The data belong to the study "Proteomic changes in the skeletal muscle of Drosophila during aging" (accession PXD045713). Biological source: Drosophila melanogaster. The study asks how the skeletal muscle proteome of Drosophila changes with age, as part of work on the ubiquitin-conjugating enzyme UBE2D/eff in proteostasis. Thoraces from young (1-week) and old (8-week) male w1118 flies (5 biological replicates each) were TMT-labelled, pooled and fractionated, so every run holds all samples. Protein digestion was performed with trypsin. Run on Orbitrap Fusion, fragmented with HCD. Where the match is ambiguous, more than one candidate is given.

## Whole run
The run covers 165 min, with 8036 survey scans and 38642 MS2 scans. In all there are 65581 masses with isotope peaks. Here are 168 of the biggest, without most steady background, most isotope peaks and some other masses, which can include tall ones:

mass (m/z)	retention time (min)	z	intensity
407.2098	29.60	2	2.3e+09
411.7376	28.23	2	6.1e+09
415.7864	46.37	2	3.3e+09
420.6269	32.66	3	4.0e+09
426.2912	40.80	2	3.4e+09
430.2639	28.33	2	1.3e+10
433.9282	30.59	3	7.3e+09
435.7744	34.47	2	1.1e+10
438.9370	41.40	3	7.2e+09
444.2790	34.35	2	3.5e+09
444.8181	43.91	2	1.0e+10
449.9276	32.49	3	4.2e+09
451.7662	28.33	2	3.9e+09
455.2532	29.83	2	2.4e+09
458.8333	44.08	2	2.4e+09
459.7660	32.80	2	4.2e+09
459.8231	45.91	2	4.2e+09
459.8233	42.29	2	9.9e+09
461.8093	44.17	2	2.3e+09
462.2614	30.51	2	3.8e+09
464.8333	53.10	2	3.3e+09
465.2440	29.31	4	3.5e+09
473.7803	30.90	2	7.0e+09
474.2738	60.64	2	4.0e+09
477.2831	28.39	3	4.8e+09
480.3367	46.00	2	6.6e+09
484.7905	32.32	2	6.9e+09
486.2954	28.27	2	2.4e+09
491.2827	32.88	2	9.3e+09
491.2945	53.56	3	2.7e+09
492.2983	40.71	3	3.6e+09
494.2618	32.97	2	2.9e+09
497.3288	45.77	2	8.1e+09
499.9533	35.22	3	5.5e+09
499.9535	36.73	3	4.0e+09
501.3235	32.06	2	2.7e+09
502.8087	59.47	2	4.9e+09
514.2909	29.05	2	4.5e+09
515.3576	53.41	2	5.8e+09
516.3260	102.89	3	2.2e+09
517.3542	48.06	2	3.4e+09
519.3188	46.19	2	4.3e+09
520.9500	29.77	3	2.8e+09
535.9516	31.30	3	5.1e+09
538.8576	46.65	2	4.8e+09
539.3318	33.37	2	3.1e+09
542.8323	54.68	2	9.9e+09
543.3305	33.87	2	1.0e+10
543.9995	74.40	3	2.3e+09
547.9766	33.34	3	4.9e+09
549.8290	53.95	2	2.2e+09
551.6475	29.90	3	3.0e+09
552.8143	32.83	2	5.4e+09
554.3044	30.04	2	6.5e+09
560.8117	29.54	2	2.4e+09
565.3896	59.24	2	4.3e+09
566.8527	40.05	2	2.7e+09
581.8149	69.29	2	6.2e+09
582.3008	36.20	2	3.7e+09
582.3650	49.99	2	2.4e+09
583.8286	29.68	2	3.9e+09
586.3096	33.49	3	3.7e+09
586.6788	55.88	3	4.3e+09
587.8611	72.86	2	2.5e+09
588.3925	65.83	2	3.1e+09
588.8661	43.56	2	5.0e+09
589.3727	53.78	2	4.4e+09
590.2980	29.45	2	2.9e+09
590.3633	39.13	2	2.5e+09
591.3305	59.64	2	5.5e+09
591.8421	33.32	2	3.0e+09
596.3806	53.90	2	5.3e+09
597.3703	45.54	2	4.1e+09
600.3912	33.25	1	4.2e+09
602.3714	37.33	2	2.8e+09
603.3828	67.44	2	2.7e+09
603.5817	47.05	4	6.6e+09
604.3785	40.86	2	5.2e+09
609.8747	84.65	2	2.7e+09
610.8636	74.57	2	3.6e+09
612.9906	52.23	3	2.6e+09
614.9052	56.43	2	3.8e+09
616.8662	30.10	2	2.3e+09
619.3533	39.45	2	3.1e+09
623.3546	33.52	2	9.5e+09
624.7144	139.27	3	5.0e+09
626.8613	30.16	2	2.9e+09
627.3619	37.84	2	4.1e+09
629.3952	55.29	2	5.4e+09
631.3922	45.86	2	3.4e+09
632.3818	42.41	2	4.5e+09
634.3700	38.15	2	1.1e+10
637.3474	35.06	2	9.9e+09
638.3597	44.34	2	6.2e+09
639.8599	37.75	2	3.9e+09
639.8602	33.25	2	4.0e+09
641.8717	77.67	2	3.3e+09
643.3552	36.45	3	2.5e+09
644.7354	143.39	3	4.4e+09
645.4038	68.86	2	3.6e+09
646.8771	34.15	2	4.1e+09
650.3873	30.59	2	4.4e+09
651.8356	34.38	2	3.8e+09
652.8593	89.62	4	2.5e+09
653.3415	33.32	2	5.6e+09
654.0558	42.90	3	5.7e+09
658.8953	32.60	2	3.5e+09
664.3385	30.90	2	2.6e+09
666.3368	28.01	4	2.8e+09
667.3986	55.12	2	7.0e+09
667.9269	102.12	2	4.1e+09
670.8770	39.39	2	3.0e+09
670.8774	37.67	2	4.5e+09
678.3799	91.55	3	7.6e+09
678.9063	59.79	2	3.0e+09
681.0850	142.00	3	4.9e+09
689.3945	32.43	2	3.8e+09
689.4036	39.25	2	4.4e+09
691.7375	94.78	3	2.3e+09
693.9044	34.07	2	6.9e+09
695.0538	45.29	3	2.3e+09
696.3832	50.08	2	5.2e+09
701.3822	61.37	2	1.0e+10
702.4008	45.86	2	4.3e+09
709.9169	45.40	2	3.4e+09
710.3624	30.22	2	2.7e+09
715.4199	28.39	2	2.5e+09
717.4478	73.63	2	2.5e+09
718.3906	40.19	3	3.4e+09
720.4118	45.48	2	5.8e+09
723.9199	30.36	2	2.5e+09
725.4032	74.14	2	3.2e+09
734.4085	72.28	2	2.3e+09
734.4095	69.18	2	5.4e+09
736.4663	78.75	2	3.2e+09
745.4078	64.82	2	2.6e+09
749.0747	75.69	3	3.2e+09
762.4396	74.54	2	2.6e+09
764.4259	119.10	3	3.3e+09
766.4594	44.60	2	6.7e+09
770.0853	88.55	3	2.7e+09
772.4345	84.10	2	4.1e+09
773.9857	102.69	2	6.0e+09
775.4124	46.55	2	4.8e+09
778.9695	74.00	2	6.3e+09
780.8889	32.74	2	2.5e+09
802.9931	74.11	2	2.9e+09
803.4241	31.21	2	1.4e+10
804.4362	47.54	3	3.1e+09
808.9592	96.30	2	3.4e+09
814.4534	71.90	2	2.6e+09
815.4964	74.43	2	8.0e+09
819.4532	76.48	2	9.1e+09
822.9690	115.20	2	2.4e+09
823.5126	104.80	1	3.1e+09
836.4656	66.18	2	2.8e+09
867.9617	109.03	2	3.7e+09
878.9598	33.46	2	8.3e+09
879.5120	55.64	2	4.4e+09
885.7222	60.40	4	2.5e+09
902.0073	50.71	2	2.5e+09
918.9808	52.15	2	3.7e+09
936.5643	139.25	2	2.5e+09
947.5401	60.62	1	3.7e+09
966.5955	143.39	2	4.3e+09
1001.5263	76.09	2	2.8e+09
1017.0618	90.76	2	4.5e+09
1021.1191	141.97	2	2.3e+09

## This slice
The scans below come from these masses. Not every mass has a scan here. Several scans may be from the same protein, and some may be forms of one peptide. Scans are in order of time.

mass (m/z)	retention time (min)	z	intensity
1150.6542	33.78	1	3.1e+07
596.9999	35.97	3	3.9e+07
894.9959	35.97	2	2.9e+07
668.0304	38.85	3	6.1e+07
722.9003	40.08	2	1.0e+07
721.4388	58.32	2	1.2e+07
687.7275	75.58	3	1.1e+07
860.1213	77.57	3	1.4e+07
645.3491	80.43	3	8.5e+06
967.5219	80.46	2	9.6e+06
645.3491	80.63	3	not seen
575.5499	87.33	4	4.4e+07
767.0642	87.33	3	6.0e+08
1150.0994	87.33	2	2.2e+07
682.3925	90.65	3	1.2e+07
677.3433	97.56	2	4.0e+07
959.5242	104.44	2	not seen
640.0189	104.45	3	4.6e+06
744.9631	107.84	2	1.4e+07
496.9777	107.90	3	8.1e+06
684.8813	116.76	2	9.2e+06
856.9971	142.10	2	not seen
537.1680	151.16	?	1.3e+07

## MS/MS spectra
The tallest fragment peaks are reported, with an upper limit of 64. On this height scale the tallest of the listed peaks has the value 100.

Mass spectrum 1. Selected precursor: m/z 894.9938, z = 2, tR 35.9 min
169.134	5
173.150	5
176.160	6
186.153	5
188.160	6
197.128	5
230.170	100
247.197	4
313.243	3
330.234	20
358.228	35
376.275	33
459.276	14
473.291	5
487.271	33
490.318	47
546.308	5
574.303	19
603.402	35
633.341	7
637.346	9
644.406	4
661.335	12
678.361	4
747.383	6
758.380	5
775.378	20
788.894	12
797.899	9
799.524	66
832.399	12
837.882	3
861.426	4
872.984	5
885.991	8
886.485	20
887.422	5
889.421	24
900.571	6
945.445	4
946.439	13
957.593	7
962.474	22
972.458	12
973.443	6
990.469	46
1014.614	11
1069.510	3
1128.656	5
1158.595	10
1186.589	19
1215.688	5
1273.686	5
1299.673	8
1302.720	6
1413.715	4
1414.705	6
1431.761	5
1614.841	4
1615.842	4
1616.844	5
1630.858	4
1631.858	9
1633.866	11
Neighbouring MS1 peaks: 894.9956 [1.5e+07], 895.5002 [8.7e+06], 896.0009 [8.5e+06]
Interpreted peaks: 376.275 y1, 490.318 y2, 603.402 y3, 799.524 y5, 900.571 y6, 957.593 y7, 1014.614 y8, 1128.656 y9, 1215.688 y10, 1302.720 y11, 1431.761 y12, 358.228 b1, 487.271 b2, 574.303 b3, 661.335 b4, 775.378 b5, 832.399 b6, 889.421 b7, 990.469 b8, 1186.589 b10, 1299.673 b11, 1413.715 b12, 473.291 y2-NH3, 972.458 b8-H2O, 973.443 b8-NH3, 1069.510 b9-H2O, 330.234 a1, 459.276 a2, 546.308 a3, 633.341 a4, 747.383 a5, 861.426 a7, 962.474 a8, 1158.595 a10, 885.991 parent-H2O++, 886.485 parent-NH3++, 169.134 internal PV-CO, 197.128 internal PV, 230.170 intact tag
Match: (tmt)-QESSNGGTPVINK(tmt) (prob. 0.99)

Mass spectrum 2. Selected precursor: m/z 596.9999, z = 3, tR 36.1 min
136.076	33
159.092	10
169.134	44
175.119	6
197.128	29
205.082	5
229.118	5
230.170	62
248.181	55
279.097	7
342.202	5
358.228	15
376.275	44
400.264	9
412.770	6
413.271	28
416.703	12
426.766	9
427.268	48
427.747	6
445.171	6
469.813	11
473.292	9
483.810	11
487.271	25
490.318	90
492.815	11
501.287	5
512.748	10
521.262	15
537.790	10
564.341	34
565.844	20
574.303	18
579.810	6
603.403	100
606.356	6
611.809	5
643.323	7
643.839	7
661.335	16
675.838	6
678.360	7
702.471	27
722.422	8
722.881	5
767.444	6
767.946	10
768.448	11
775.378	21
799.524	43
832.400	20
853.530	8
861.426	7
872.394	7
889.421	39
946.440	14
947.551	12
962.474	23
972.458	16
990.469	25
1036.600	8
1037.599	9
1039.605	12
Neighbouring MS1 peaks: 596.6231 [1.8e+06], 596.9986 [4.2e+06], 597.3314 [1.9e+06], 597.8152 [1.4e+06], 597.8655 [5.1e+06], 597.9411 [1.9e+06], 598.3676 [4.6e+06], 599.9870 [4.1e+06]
Same neutral mass as scan 1, at another charge and at about the same time. Shared peaks include scan 1's b5, b6, b7, b8, y1, y2, y3 and y5.
Interpreted peaks: 376.275 y1, 490.318 y2, 603.403 y3, 702.471 y4, 799.524 y5, 400.264 y5++, 358.228 b1, 487.271 b2, 574.303 b3, 661.335 b4, 775.378 b5, 832.400 b6, 889.421 b7, 990.469 b8, 473.292 y2-NH3, 643.323 b4-H2O, 872.394 b7-NH3, 972.458 b8-H2O, 861.426 a7, 962.474 a8, 169.134 internal PV-CO, 197.128 internal PV, 230.170 intact tag
Match: (tmt)-QESSNGGTPVINK(tmt) (prob. 0.99)

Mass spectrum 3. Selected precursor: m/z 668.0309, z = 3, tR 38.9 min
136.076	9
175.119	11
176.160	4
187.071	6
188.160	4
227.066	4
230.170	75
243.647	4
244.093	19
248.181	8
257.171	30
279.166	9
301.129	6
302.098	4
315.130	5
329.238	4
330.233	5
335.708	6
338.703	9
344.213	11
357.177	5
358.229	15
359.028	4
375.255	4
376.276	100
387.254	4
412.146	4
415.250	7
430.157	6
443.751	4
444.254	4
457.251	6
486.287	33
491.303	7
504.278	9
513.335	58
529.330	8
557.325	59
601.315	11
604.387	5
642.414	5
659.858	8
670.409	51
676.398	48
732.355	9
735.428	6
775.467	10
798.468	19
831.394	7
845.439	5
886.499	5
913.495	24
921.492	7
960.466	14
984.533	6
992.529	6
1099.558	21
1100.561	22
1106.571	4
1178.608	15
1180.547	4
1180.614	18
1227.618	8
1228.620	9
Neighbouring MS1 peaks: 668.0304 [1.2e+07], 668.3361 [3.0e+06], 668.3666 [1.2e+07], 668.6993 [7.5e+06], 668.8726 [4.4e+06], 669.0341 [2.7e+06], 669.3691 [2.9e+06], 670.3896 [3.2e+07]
Interpreted peaks: 376.276 y1, 513.335 y2, 257.171 y2++, 676.398 y3, 338.703 y3++, 775.467 y4, 358.229 b1, 486.287 b2, 557.325 b3, 670.409 b4, 798.468 b5, 913.495 b6, 984.533 b7, 1099.558 b8, 1227.618 b9, 886.499 y5-NH3, 443.751 y5-NH3++, 330.233 a1, 529.330 a3, 642.414 a4, 187.071 internal DA, 244.093 internal QD, 301.129 internal YH, 302.098 internal DAD, 315.130 internal QDA, 357.177 internal LQD, 430.157 internal QDAD, 136.076 Y immonium, 230.170 intact tag, 444.254 y5-NH3++ M+1, 1100.561 b8 M+1, 1228.620 b9 M+1
Match: (tmt)-QQALQDADQVYHK(tmt) (prob. 0.99)

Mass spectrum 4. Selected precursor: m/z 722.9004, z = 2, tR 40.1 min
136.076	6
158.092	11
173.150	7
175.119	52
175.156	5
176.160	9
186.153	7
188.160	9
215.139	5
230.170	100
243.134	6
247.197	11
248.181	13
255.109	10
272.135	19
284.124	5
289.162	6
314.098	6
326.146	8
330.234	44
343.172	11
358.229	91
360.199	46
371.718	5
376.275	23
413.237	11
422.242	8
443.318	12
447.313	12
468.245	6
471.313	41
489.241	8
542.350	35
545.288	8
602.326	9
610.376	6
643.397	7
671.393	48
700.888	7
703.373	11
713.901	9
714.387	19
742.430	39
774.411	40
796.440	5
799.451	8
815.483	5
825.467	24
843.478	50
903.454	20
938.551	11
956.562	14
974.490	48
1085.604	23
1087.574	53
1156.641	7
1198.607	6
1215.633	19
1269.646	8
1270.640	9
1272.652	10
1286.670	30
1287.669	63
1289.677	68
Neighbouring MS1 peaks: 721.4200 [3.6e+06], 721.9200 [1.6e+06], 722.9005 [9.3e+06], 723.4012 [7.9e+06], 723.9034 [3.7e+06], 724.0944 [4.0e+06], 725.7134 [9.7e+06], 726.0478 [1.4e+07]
Interpreted peaks: 175.119 y1, 289.162 y2, 360.199 y3, 489.241 y4, 602.326 y5, 703.373 y6, 774.411 y7, 903.454 y8, 974.490 y9, 1087.574 y10, 358.229 b1, 471.313 b2, 542.350 b3, 671.393 b4, 742.430 b5, 843.478 b6, 956.562 b7, 1085.604 b8, 1156.641 b9, 158.092 y1-NH3, 272.135 y2-NH3, 343.172 y3-NH3, 825.467 b6-H2O, 938.551 b7-H2O, 330.234 a1, 443.318 a2, 643.397 a4, 815.483 a6, 713.901 parent-H2O++, 714.387 parent-NH3++, 215.139 internal TL, 243.134 internal LE, 230.170 intact tag
Match: (tmt)-QLAEATLEANR (prob. 0.99)

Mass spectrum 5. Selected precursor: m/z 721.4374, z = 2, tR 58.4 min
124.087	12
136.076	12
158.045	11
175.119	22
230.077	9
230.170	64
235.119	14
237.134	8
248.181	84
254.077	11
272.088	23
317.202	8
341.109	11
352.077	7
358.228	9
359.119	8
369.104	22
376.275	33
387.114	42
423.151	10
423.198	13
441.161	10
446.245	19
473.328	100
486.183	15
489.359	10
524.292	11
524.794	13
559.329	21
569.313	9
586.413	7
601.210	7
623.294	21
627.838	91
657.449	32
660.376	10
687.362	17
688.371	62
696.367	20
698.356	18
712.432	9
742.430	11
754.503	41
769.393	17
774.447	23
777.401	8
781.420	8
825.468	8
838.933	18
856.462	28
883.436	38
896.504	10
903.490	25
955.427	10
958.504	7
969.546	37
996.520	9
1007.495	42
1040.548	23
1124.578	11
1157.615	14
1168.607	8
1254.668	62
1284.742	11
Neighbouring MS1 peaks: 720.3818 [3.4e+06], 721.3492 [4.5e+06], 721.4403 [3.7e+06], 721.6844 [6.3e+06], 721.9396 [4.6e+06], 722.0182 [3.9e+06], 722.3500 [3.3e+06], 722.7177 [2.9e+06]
Interpreted peaks: 376.275 y1, 473.328 y2, 586.413 y3, 657.449 y4, 754.503 y5, 317.202 b1, 446.245 b2, 559.329 b3, 688.371 b4, 856.462 b6, 969.546 b7, 660.376 a4, 712.432 parent-H2O++, 230.170 intact tag
Match: (tmt)-SELEPAIPK(tmt) (prob. 0.99)

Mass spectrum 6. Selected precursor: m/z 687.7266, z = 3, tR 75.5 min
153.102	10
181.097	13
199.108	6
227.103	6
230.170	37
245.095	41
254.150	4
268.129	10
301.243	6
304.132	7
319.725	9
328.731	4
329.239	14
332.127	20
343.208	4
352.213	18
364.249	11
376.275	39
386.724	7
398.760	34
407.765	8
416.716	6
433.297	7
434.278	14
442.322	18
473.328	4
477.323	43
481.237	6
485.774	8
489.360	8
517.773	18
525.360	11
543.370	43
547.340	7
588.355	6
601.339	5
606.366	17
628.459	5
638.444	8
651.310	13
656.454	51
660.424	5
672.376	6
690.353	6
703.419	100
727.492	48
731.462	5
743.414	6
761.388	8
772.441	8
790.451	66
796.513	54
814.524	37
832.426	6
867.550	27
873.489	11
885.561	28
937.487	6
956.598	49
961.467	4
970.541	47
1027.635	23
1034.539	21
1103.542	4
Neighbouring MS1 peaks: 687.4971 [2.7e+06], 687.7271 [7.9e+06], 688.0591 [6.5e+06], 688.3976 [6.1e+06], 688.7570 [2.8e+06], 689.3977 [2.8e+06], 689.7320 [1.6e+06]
Interpreted peaks: 376.275 y1, 477.323 y2, 606.366 y3, 703.419 y4, 352.213 y4++, 790.451 y5, 937.487 y6, 1034.539 y7, 517.773 y7++, 329.239 b1, 442.322 b2, 543.370 b3, 656.454 b4, 727.492 b5, 814.524 b6, 885.561 b7, 956.598 b8, 1027.635 b9, 588.355 y3-H2O, 343.208 y4-H2O++, 772.441 y5-H2O, 386.724 y5-H2O++, 873.489 y6-CH4SO, 970.541 y7-CH4SO, 485.774 y7-CH4SO++, 525.360 b3-H2O, 638.444 b4-H2O, 796.513 b6-H2O, 867.550 b7-H2O, 301.243 a1, 628.459 a4, 199.108 internal PE-CO, 227.103 internal PE, 245.095 internal PM(ox), 332.127 internal PM(ox)S, 230.170 intact tag
Match: (tmt)-VLTLASAAAPM(ox)SPETK(tmt) (prob. 0.99)

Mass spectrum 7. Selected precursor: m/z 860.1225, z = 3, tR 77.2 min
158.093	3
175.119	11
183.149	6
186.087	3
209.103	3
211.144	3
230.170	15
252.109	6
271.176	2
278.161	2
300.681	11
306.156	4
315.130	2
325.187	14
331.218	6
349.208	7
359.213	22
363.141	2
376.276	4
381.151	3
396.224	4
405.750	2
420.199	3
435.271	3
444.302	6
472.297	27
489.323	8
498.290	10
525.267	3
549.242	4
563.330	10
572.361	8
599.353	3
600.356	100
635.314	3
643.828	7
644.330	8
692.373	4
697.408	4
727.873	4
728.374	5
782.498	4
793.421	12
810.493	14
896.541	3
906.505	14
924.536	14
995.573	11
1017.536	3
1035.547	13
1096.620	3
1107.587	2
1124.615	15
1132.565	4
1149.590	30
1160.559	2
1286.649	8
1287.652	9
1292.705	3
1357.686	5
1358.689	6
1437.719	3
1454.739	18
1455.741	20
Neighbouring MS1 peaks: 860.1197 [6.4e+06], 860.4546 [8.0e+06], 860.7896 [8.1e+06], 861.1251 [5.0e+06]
Interpreted peaks: 175.119 y1, 435.271 y3, 563.330 y4, 692.373 y5, 793.421 y6, 906.505 y7, 1035.547 y8, 1149.590 y9, 1286.649 y10, 643.828 y10++, 1357.686 y11, 1454.739 y12, 727.873 y12++, 359.213 b1, 472.297 b2, 600.356 b3, 697.408 b4, 810.493 b5, 924.536 b6, 995.573 b7, 1124.615 b8, 1292.705 b10, 158.093 y1-NH3, 271.176 y2-NH3, 1017.536 y8-H2O, 1132.565 y9-NH3, 635.314 y10-NH3++, 1437.719 y12-NH3, 1107.587 b8-NH3, 331.218 a1, 444.302 a2, 572.361 a3, 782.498 a5, 896.541 a6, 1096.620 a8, 183.149 internal PL-CO, 186.087 internal NA, 209.103 internal AH, 211.144 internal PL, 252.109 internal HN, 306.156 internal PAH, 315.130 internal NAE, 325.187 internal PLN, 363.141 internal HNE-H2O, 381.151 internal HNE, 396.224 internal PLNA, 420.199 internal PAHN, 525.267 internal PLNAE, 549.242 internal PAHNE, 230.170 intact tag, 644.330 y10++ M+1, 728.374 y12++ M+1, 1287.652 y10 M+1, 1358.689 y11 M+1, 1455.741 y12 M+1
Match: (tmt)-EIQPLNAEPAHNELTEQFLR (prob. 0.99)

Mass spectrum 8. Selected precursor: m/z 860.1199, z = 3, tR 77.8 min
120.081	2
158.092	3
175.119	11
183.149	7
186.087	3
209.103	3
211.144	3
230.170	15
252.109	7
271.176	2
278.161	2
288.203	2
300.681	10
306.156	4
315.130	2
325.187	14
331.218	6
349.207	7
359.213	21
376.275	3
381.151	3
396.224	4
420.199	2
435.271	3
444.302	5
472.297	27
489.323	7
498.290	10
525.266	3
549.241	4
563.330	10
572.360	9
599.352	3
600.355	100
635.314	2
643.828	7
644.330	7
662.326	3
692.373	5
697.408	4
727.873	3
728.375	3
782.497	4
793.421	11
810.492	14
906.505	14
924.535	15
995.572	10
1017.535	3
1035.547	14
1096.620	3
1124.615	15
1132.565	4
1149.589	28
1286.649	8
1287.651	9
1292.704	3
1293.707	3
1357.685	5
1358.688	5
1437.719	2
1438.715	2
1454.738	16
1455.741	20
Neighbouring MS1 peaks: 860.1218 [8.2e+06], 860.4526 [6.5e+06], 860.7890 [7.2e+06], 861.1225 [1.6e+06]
The same precursor as scan 7. Shared peaks include scan 7's y7, y8, y9, y10, y10++, y11, y12 and y12++.
Interpreted peaks: 175.119 y1, 288.203 y2, 435.271 y3, 563.330 y4, 692.373 y5, 793.421 y6, 906.505 y7, 1035.547 y8, 1149.589 y9, 1286.649 y10, 643.828 y10++, 1357.685 y11, 1454.738 y12, 727.873 y12++, 359.213 b1, 472.297 b2, 600.355 b3, 697.408 b4, 810.492 b5, 924.535 b6, 995.572 b7, 1124.615 b8, 1292.704 b10, 158.092 y1-NH3, 271.176 y2-NH3, 1017.535 y8-H2O, 1132.565 y9-NH3, 635.314 y10-NH3++, 1437.719 y12-NH3, 331.218 a1, 444.302 a2, 572.360 a3, 782.497 a5, 1096.620 a8, 183.149 internal PL-CO, 186.087 internal NA, 209.103 internal AH, 211.144 internal PL, 252.109 internal HN, 306.156 internal PAH, 315.130 internal NAE, 325.187 internal PLN, 381.151 internal HNE, 396.224 internal PLNA, 420.199 internal PAHN, 525.266 internal PLNAE, 549.241 internal PAHNE, 662.326 internal PAHNEL, 120.081 F immonium, 230.170 intact tag, 644.330 y10++ M+1, 728.375 y12++ M+1, 1287.651 y10 M+1, 1293.707 b10 M+1, 1358.688 y11 M+1, 1438.715 y12-NH3 M+1, 1455.741 y12 M+1
Match: (tmt)-EIQPLNAEPAHNELTEQFLR (prob. 0.99)

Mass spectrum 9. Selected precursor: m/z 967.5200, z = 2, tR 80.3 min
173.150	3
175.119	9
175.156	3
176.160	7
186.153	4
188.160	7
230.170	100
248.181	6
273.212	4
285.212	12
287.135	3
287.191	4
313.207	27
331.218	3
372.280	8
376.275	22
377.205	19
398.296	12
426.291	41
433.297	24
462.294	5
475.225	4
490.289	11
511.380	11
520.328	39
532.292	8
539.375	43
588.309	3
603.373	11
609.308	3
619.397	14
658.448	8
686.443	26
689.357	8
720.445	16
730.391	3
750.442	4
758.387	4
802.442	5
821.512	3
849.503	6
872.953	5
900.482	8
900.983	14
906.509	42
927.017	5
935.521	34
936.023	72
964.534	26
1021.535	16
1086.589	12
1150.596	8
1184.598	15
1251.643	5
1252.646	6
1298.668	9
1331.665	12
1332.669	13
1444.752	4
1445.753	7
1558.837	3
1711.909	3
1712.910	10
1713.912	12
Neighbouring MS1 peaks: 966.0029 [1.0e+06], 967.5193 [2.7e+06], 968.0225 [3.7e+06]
Interpreted peaks: 376.275 y1, 433.297 y2, 520.328 y3, 619.397 y4, 720.445 y5, 906.509 y7, 1021.535 y8, 1184.598 y9, 1331.665 y10, 1444.752 y11, 377.205 b1, 490.289 b2, 603.373 b3, 750.442 b4, 426.291 b2-CH4SO, 539.375 b3-CH4SO, 686.443 b4-CH4SO, 849.503 b5-CH4SO, 964.534 b6-CH4SO, 1150.596 b8-CH4SO, 1251.643 b9-CH4SO, 462.294 a2, 935.521 parent-CH4SO++, 230.170 intact tag, 936.023 parent-CH4SO++ M+1, 1252.646 b9-CH4SO M+1, 1332.669 y10 M+1
Match: (tmt)-M(ox)LLFYDGETVSGK(tmt) (prob. 0.99)

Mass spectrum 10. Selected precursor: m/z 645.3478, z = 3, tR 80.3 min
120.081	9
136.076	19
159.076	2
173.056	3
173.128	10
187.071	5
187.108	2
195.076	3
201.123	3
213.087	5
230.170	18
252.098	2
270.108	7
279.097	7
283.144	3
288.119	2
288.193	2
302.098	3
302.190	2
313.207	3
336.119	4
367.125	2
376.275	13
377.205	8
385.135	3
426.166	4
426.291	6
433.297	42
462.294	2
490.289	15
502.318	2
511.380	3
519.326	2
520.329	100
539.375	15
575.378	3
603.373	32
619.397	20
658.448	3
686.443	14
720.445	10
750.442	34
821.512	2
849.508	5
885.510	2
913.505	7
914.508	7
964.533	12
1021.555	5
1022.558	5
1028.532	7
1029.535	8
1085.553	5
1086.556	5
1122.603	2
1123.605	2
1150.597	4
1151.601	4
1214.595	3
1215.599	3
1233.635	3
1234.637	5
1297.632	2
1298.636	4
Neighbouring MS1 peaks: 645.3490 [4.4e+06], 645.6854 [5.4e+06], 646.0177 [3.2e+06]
The same neutral mass as scan 9, at another charge and at about the same time. Recurring here: scan 9's b2, b3, b4, y1, y2, y3, y4 and y5.
Interpreted peaks: 376.275 y1, 433.297 y2, 520.329 y3, 619.397 y4, 720.445 y5, 377.205 b1, 490.289 b2, 603.373 b3, 750.442 b4, 913.505 b5, 1028.532 b6, 1085.553 b7, 1214.595 b8, 502.318 y3-H2O, 426.291 b2-CH4SO, 539.375 b3-CH4SO, 686.443 b4-CH4SO, 849.508 b5-CH4SO, 964.533 b6-CH4SO, 1021.555 b7-CH4SO, 1150.597 b8-CH4SO, 1297.632 b9-H2O, 462.294 a2, 575.378 a3, 885.510 a5, 159.076 internal GE-CO, 173.056 internal DG, 173.128 internal TV-CO, 187.071 internal GE, 187.108 internal VS, 201.123 internal TV, 270.108 internal GET-H2O, 279.097 internal YD, 288.119 internal GET, 302.098 internal DGE, 336.119 internal YDG, 426.166 internal FYD, 120.081 F immonium, 136.076 Y immonium, 230.170 intact tag, 914.508 b5 M+1, 1022.558 b7-CH4SO M+1, 1029.535 b6 M+1, 1086.556 b7 M+1, 1151.601 b8-CH4SO M+1, 1215.599 b8 M+1
Match: (tmt)-M(ox)LLFYDGETVSGK(tmt) (prob. 0.99)

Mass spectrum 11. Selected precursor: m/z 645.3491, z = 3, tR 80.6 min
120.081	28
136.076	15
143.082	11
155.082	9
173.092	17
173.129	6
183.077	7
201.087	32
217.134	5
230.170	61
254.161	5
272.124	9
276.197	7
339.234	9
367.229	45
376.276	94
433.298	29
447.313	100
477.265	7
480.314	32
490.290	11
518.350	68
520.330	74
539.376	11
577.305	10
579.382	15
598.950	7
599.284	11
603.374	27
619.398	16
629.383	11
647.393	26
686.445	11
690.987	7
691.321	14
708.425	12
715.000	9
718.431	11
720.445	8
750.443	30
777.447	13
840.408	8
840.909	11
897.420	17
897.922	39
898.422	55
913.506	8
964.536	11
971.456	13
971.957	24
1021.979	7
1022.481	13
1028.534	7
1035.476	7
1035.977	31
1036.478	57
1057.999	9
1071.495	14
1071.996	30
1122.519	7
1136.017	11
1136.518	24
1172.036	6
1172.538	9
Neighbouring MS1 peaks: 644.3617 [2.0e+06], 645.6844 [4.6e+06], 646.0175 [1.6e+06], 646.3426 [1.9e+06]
Same neutral mass as scan 9, at another charge and at about the same time. Recurring here: that scan's b2, b3, b4, y1, y2, y3, y4 and y5.
Interpreted peaks: 376.276 y1, 433.298 y2, 520.330 y3, 619.398 y4, 720.445 y5, 490.290 b2, 603.374 b3, 750.443 b4, 913.506 b5, 1028.534 b6, 539.376 b3-CH4SO, 686.445 b4-CH4SO, 964.536 b6-CH4SO, 120.081 F immonium, 136.076 Y immonium, 230.170 intact tag
Match: (tmt)-M(ox)LLFYDGETVSGK(tmt) (prob. 0.99)

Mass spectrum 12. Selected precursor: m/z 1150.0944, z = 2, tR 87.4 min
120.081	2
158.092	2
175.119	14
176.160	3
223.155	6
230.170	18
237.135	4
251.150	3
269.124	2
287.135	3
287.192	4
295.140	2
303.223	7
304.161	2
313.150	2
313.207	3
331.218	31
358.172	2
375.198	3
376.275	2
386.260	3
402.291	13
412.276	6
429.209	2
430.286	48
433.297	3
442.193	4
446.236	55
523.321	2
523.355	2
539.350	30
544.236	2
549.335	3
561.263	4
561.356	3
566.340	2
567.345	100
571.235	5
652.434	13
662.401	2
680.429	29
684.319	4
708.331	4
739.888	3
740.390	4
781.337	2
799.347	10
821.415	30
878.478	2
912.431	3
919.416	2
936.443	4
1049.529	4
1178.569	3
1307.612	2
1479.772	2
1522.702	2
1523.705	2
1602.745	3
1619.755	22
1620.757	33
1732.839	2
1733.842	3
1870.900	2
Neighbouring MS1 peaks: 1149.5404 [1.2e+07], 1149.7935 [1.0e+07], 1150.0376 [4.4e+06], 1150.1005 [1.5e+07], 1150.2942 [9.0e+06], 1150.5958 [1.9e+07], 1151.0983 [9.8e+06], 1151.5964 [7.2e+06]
Interpreted peaks: 175.119 y1, 304.161 y2, 375.198 y3, 446.236 y4, 561.263 y5, 708.331 y6, 821.415 y7, 936.443 y8, 1049.529 y9, 1178.569 y10, 1307.612 y11, 1522.702 y13, 1619.755 y14, 1732.839 y15, 331.218 b1, 430.286 b2, 567.345 b3, 680.429 b4, 739.888 b11++, 158.092 y1-NH3, 287.135 y2-NH3, 358.172 y3-NH3, 429.209 y4-NH3, 544.236 y5-NH3, 919.416 y8-NH3, 412.276 b2-H2O, 549.335 b3-H2O, 303.223 a1, 402.291 a2, 539.350 a3, 652.434 a4, 223.155 internal HI-CO, 237.135 internal VH, 251.150 internal HI, 295.140 internal PSQ-H2O, 313.150 internal PSQ, 442.193 internal PSQE, 571.235 internal PSQEE, 684.319 internal PSQEEL, 120.081 F immonium, 230.170 intact tag, 740.390 b11++ M+1, 1523.705 y13 M+1, 1620.757 y14 M+1, 1733.842 y15 M+1
Match: (tmt)-TVHIPSQEELDIFDAAER (prob. 0.99)

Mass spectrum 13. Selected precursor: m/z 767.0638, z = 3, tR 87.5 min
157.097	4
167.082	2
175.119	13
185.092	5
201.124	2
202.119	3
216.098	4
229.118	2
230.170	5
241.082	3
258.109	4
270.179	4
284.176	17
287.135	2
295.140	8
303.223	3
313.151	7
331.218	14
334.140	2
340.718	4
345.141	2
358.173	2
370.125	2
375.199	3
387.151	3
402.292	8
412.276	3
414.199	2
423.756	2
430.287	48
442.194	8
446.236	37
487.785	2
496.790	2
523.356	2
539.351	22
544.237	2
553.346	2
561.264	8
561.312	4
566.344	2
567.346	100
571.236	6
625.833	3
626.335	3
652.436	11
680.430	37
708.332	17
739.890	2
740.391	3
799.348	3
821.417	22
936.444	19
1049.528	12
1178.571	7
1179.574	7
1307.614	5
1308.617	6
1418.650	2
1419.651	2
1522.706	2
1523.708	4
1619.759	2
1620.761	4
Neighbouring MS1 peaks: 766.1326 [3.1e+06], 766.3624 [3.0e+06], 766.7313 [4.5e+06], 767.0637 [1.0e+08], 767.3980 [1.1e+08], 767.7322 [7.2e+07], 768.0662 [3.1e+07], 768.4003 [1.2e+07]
The same neutral mass as scan 12, in a different charge state and at about the same time. Shared peaks include scan 12's y6, y7, y8, y9, y10, y11, y13 and y14.
Interpreted peaks: 175.119 y1, 375.199 y3, 446.236 y4, 561.264 y5, 708.332 y6, 821.417 y7, 936.444 y8, 1049.528 y9, 1178.571 y10, 1307.614 y11, 1522.706 y13, 1619.759 y14, 331.218 b1, 430.287 b2, 567.346 b3, 284.176 b3++, 680.430 b4, 340.718 b4++, 496.790 b7++, 561.312 b8++, 625.833 b9++, 739.890 b11++, 287.135 y2-NH3, 358.173 y3-NH3, 544.237 y5-NH3, 1418.650 y12-NH3, 412.276 b2-H2O, 423.756 b6-H2O++, 487.785 b7-H2O++, 303.223 a1, 402.292 a2, 539.351 a3, 652.436 a4, 157.097 internal PS-CO, 167.082 internal PS-H2O, 185.092 internal PS, 201.124 internal LD-CO, 216.098 internal SQ, 229.118 internal LD, 258.109 internal QE, 295.140 internal PSQ-H2O, 313.151 internal PSQ, 334.140 internal FDA, 345.141 internal SQE, 387.151 internal QEE, 442.194 internal PSQE, 571.236 internal PSQEE, 230.170 intact tag, 626.335 b9++ M+1, 740.391 b11++ M+1, 1179.574 y10 M+1, 1308.617 y11 M+1, 1419.651 y12-NH3 M+1, 1523.708 y13 M+1, 1620.761 y14 M+1
Match: (tmt)-TVHIPSQEELDIFDAAER (prob. 0.99)

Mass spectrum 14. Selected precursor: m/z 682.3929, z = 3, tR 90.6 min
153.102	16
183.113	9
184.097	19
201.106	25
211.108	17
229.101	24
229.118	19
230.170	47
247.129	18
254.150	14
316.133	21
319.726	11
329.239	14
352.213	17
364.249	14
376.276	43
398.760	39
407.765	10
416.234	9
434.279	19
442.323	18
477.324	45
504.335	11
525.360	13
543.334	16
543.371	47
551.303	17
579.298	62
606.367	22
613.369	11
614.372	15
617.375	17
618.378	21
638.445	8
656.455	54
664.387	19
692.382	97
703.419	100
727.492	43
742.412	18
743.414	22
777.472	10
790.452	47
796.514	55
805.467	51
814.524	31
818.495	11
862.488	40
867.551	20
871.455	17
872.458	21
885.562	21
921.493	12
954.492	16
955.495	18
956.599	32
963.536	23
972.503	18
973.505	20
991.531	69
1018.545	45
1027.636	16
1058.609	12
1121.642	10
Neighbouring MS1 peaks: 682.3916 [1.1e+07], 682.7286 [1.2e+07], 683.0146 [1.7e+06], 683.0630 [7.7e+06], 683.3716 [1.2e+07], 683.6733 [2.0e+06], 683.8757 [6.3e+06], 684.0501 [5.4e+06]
Against scan 6, this peptide measures about 16.00 Da lighter. The peaks in common include that scan's b8, b9, y1, y2, y3, y4, y4++ and y5. Moved by the same mass: scan 6's y6 to 921.493, y7 to 1018.545.
Interpreted peaks: 376.276 y1, 477.324 y2, 606.367 y3, 703.419 y4, 352.213 y4++, 790.452 y5, 921.493 y6, 1018.545 y7, 329.239 b1, 442.323 b2, 543.371 b3, 656.455 b4, 727.492 b5, 814.524 b6, 885.562 b7, 956.599 b8, 1027.636 b9, 525.360 b3-H2O, 638.445 b4-H2O, 796.514 b6-H2O, 867.551 b7-H2O, 201.106 internal PM-CO, 229.101 internal PM, 316.133 internal PMS, 230.170 intact tag
Match: (tmt)-VLTLASAAAPMSPETK(tmt) (prob. 0.99)

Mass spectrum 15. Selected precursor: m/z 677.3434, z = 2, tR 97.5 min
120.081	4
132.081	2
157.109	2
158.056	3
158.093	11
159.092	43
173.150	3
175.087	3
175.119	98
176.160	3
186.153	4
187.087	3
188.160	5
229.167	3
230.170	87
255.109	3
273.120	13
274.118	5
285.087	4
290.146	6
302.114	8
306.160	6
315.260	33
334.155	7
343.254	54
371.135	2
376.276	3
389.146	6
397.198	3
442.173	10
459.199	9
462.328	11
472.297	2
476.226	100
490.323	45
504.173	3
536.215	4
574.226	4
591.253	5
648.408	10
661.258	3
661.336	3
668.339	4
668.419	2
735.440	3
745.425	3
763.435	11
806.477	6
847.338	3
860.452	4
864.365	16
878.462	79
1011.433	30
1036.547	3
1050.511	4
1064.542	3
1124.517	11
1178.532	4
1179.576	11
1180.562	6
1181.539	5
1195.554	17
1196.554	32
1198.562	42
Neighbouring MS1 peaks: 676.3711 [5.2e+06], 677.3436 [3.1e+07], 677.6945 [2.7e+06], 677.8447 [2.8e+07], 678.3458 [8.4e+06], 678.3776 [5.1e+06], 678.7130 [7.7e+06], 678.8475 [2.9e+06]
Interpreted peaks: 175.119 y1, 290.146 y2, 476.226 y3, 591.253 y4, 864.365 y6, 1011.433 y7, 343.254 b1, 490.323 b2, 763.435 b4, 878.462 b5, 1064.542 b6, 1179.576 b7, 157.109 y1-H2O, 158.093 y1-NH3, 273.120 y2-NH3, 459.199 y3-NH3, 574.226 y4-NH3, 661.258 y5-NH3, 847.338 y6-NH3, 745.425 b4-H2O, 860.452 b5-H2O, 315.260 a1, 462.328 a2, 648.408 a3, 735.440 a4, 1036.547 a6, 668.339 parent-H2O++, 274.118 internal WS, 302.114 internal DW, 306.160 internal FW-CO, 334.155 internal FW, 371.135 internal WSD-H2O, 389.146 internal WSD, 504.173 internal SDWD, 536.215 internal FWSD, 120.081 F immonium, 159.092 W immonium, 230.170 intact tag
Match: (tmt)-LFWSDWDR (prob. 0.99)

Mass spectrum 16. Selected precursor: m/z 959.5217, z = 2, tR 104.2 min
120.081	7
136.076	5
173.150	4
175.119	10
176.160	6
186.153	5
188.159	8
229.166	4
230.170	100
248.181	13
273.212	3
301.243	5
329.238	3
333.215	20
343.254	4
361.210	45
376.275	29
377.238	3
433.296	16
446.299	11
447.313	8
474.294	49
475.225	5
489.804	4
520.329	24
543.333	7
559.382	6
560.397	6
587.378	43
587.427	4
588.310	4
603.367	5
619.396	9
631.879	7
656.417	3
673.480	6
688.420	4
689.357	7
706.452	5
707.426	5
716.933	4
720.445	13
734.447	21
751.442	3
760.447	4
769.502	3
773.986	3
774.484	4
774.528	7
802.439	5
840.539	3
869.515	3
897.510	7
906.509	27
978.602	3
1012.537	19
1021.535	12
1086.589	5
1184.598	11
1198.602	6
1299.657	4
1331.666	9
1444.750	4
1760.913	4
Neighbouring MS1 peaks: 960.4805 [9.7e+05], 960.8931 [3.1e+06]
Compared with scan 10, this peptide measures about 15.99 Da lighter. The peaks in common include scan 10's y1, y2, y3, y4 and y5. Shifted by that mass: scan 10's b1 to 361.210, b2 to 474.294, b3 to 587.378, b4 to 734.447, b5 to 897.510.
Interpreted peaks: 376.275 y1, 433.296 y2, 520.329 y3, 619.396 y4, 720.445 y5, 906.509 y7, 1021.535 y8, 1184.598 y9, 1331.666 y10, 1444.750 y11, 361.210 b1, 474.294 b2, 587.378 b3, 734.447 b4, 897.510 b5, 1012.537 b6, 1198.602 b8, 1299.657 b9, 333.215 a1, 446.299 a2, 559.382 a3, 706.452 a4, 869.515 a5, 120.081 F immonium, 136.076 Y immonium, 230.170 intact tag
Match: (tmt)-MLLFYDGETVSGK(tmt) (prob. 0.99)

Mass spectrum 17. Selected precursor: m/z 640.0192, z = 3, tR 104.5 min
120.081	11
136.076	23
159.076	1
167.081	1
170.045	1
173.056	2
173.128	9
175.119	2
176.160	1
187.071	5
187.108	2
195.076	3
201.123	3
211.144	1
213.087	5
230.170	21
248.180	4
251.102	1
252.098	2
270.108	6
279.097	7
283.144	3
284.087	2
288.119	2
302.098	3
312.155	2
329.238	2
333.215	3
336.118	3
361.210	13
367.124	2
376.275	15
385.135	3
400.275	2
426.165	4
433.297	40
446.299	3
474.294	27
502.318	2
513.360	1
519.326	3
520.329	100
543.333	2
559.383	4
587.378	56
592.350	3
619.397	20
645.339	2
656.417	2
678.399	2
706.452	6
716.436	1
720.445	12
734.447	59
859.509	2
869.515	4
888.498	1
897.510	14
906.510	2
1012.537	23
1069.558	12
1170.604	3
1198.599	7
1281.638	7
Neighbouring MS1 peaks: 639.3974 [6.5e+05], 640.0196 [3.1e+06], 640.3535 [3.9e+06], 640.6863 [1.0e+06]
Same neutral mass as scan 16, at another charge and at about the same time. Shared peaks include scan 16's b6, b8, y1, y2, y3, y4, y5 and y7.
Interpreted peaks: 376.275 y1, 433.297 y2, 520.329 y3, 619.397 y4, 720.445 y5, 906.510 y7, 361.210 b1, 474.294 b2, 587.378 b3, 734.447 b4, 897.510 b5, 1012.537 b6, 1069.558 b7, 1198.599 b8, 502.318 y3-H2O, 888.498 y7-H2O, 716.436 b4-H2O, 1281.638 b9-H2O, 333.215 a1, 446.299 a2, 559.383 a3, 706.452 a4, 869.515 a5, 1170.604 a8, 159.076 internal GE-CO, 173.056 internal DG, 173.128 internal TV-CO, 187.071 internal GE, 187.108 internal VS, 201.123 internal TV, 251.102 internal YD-CO, 270.108 internal GET-H2O, 279.097 internal YD, 284.087 internal DGE-H2O, 288.119 internal GET, 302.098 internal DGE, 336.118 internal YDG, 426.165 internal FYD, 120.081 F immonium, 136.076 Y immonium, 230.170 intact tag
Match: (tmt)-MLLFYDGETVSGK(tmt) (prob. 0.99)

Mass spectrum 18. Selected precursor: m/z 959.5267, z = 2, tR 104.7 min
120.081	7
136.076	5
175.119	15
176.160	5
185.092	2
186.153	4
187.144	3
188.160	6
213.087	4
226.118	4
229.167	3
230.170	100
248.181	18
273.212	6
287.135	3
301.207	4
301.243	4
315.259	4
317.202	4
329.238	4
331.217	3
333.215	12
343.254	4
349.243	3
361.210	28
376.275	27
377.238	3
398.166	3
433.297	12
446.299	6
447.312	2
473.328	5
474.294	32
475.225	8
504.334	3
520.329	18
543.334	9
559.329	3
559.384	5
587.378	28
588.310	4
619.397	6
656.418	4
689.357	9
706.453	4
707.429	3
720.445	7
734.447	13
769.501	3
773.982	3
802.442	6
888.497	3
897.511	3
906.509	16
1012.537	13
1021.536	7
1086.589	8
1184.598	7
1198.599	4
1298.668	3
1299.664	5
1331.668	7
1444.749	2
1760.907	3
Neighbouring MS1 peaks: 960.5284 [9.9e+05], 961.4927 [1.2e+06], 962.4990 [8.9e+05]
Same neutral mass as scan 17, in a different charge state and at about the same time. The peaks in common include scan 17's b6, b8, y1, y2, y3, y4, y5 and y7.
Interpreted peaks: 376.275 y1, 433.297 y2, 520.329 y3, 619.397 y4, 720.445 y5, 906.509 y7, 1021.536 y8, 1184.598 y9, 1331.668 y10, 1444.749 y11, 361.210 b1, 474.294 b2, 587.378 b3, 734.447 b4, 897.511 b5, 1012.537 b6, 1198.599 b8, 888.497 y7-H2O, 333.215 a1, 446.299 a2, 559.384 a3, 706.453 a4, 120.081 F immonium, 136.076 Y immonium, 230.170 intact tag
Match: (tmt)-MLLFYDGETVSGK(tmt) (prob. 0.99)

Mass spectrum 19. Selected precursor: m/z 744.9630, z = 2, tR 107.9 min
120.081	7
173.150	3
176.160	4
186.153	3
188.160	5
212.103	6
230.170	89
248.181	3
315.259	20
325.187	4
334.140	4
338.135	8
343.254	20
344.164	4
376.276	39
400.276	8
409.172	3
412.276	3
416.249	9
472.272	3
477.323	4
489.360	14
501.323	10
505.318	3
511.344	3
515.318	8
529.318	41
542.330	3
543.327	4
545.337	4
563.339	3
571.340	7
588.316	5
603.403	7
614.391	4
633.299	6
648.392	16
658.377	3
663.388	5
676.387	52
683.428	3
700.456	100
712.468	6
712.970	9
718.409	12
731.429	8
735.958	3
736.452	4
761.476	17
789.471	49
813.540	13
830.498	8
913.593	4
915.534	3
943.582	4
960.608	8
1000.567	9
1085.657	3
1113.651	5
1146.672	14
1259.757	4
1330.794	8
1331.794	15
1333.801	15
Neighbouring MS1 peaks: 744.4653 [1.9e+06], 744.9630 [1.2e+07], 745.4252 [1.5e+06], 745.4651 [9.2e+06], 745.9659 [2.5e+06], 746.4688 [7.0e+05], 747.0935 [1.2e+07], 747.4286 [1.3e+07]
Interpreted peaks: 376.276 y1, 489.360 y2, 603.403 y3, 700.456 y4, 813.540 y5, 960.608 y6, 1146.672 y8, 343.254 b1, 400.276 b2, 529.318 b3, 676.387 b4, 789.471 b5, 1000.567 b7, 1113.651 b8, 683.428 y4-NH3, 943.582 y6-NH3, 658.377 b4-H2O, 315.259 a1, 501.323 a3, 648.392 a4, 761.476 a5, 1085.657 a8, 735.958 parent-H2O++, 736.452 parent-NH3++, 212.103 internal PN, 325.187 internal LPN, 334.140 internal GEF, 120.081 F immonium, 230.170 intact tag
Match: (tmt)-IGEFLPNLK(tmt) (prob. 0.99)

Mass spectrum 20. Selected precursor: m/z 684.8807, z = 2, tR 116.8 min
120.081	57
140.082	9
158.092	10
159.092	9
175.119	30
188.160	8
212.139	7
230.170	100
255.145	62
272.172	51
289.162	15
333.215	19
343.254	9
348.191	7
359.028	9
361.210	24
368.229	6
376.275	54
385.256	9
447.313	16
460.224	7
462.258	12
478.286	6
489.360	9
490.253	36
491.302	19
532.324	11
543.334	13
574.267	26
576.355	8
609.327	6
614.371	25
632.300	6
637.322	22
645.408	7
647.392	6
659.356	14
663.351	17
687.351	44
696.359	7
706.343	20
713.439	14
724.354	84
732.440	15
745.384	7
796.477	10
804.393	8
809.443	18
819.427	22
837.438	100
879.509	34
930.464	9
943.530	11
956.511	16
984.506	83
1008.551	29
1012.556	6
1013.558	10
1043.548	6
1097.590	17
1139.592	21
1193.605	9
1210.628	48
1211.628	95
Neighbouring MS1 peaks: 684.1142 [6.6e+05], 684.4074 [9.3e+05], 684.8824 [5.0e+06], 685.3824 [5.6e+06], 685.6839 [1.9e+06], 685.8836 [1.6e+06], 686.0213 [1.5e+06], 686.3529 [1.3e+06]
Interpreted peaks: 175.119 y1, 272.172 y2, 385.256 y3, 532.324 y4, 645.408 y5, 732.440 y6, 879.509 y7, 1008.551 y8, 361.210 b1, 490.253 b2, 637.322 b3, 724.354 b4, 837.438 b5, 984.506 b6, 1097.590 b7, 158.092 y1-NH3, 255.145 y2-NH3, 368.229 y3-NH3, 706.343 b4-H2O, 819.427 b5-H2O, 333.215 a1, 462.258 a2, 609.327 a3, 696.359 a4, 809.443 a5, 956.511 a6, 348.191 internal FSI, 120.081 F immonium, 230.170 intact tag
Match: (tmt)-MEFSIFIPR (prob. 0.99)
Looks chimeric with: (tmt)-IEAAVTEMIDDM(ox)DK(tmt) [z=3] - 376.275 y1, 491.302 y2, 543.334 b3, 614.371 b4, 713.439 b5, 943.530 b7

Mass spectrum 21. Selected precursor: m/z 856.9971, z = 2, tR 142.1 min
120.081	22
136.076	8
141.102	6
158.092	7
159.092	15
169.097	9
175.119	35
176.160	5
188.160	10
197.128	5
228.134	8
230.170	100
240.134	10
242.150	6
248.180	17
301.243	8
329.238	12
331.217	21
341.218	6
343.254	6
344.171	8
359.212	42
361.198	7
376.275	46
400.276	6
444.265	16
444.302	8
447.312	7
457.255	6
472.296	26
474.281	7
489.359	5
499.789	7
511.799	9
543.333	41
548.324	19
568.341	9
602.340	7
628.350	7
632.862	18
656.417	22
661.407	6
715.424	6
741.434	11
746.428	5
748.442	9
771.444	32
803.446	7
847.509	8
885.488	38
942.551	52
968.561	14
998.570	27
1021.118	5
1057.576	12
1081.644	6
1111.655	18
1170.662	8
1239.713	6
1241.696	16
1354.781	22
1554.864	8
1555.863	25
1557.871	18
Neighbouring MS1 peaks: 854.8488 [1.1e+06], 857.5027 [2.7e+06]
Interpreted peaks: 175.119 y1, 361.198 y2, 474.281 y3, 602.340 y4, 715.424 y5, 942.551 y7, 1057.576 y8, 1170.662 y9, 1241.696 y10, 1354.781 y11, 359.212 b1, 472.296 b2, 543.333 b3, 656.417 b4, 771.444 b5, 885.488 b6, 998.570 b7, 1111.655 b8, 1239.713 b9, 158.092 y1-NH3, 344.171 y2-NH3, 457.255 y3-NH3, 331.217 a1, 444.302 a2, 228.134 internal NL, 242.150 internal LQ, 341.218 internal NLL, 159.092 W immonium, 230.170 intact tag
Match: (tmt)-ELALDNLLQLWR (prob. 0.99)

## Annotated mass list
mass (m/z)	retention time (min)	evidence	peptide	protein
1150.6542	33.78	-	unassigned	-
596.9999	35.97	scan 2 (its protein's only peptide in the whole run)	(tmt)-QESSNGGTPVINK(tmt)	Jupiter (rests on one peptide)
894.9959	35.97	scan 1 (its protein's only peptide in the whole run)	(tmt)-QESSNGGTPVINK(tmt)	Jupiter (rests on one peptide)
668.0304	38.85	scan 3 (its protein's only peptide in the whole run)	(tmt)-QQALQDADQVYHK(tmt)	APP-BP1 (rests on one peptide)
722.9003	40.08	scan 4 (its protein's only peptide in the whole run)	(tmt)-QLAEATLEANR	Uncharacterized protein, isoform C (M9PCB8) (rests on one peptide)
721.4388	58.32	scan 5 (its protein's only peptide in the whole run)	(tmt)-SELEPAIPK(tmt)	Octalpha2R (rests on one peptide)
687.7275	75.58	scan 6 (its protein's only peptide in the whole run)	(tmt)-VLTLASAAAPM(ox)SPETK(tmt)	bgm (rests on one peptide)
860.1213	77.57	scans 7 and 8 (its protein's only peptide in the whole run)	(tmt)-EIQPLNAEPAHNELTEQFLR	Uncharacterized protein, isoform B (A1Z847) (rests on one peptide)
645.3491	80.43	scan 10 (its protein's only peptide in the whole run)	(tmt)-M(ox)LLFYDGETVSGK(tmt)	Vps26 (rests on one peptide)
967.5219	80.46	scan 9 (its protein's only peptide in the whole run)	(tmt)-M(ox)LLFYDGETVSGK(tmt)	Vps26 (rests on one peptide)
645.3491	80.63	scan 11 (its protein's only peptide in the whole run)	(tmt)-M(ox)LLFYDGETVSGK(tmt)	Vps26 (rests on one peptide)
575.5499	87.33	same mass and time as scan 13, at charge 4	(tmt)-TVHIPSQEELDIFDAAER	Cytoplasmic aconitate hydratase (C7LA95)
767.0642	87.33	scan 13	(tmt)-TVHIPSQEELDIFDAAER	Cytoplasmic aconitate hydratase (C7LA95)
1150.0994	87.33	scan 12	(tmt)-TVHIPSQEELDIFDAAER	Cytoplasmic aconitate hydratase (C7LA95)
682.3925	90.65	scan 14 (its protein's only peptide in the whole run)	(tmt)-VLTLASAAAPMSPETK(tmt)	bgm (rests on one peptide)
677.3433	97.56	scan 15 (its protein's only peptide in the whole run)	(tmt)-LFWSDWDR	Ndg (rests on one peptide)
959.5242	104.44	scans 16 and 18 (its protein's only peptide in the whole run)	(tmt)-MLLFYDGETVSGK(tmt)	Vps26 (rests on one peptide)
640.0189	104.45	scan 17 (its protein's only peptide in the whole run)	(tmt)-MLLFYDGETVSGK(tmt)	Vps26 (rests on one peptide)
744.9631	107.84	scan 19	(tmt)-IGEFLPNLK(tmt)	garz
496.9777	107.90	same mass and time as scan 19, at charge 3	(tmt)-IGEFLPNLK(tmt)	garz
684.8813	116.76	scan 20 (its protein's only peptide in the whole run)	(tmt)-MEFSIFIPR	MIP04546p (C6SUV9) (rests on one peptide)
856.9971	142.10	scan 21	(tmt)-ELALDNLLQLWR	garz
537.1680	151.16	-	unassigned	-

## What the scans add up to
- Scans 19 and 21: 2 peptides of Golgi-specific brefeldin A-resistance guanine nucleotide exchange factor 1 (garz, A1Z8W8). These scans cover residues 485-496 and 1650-1658 of its 1983 residues.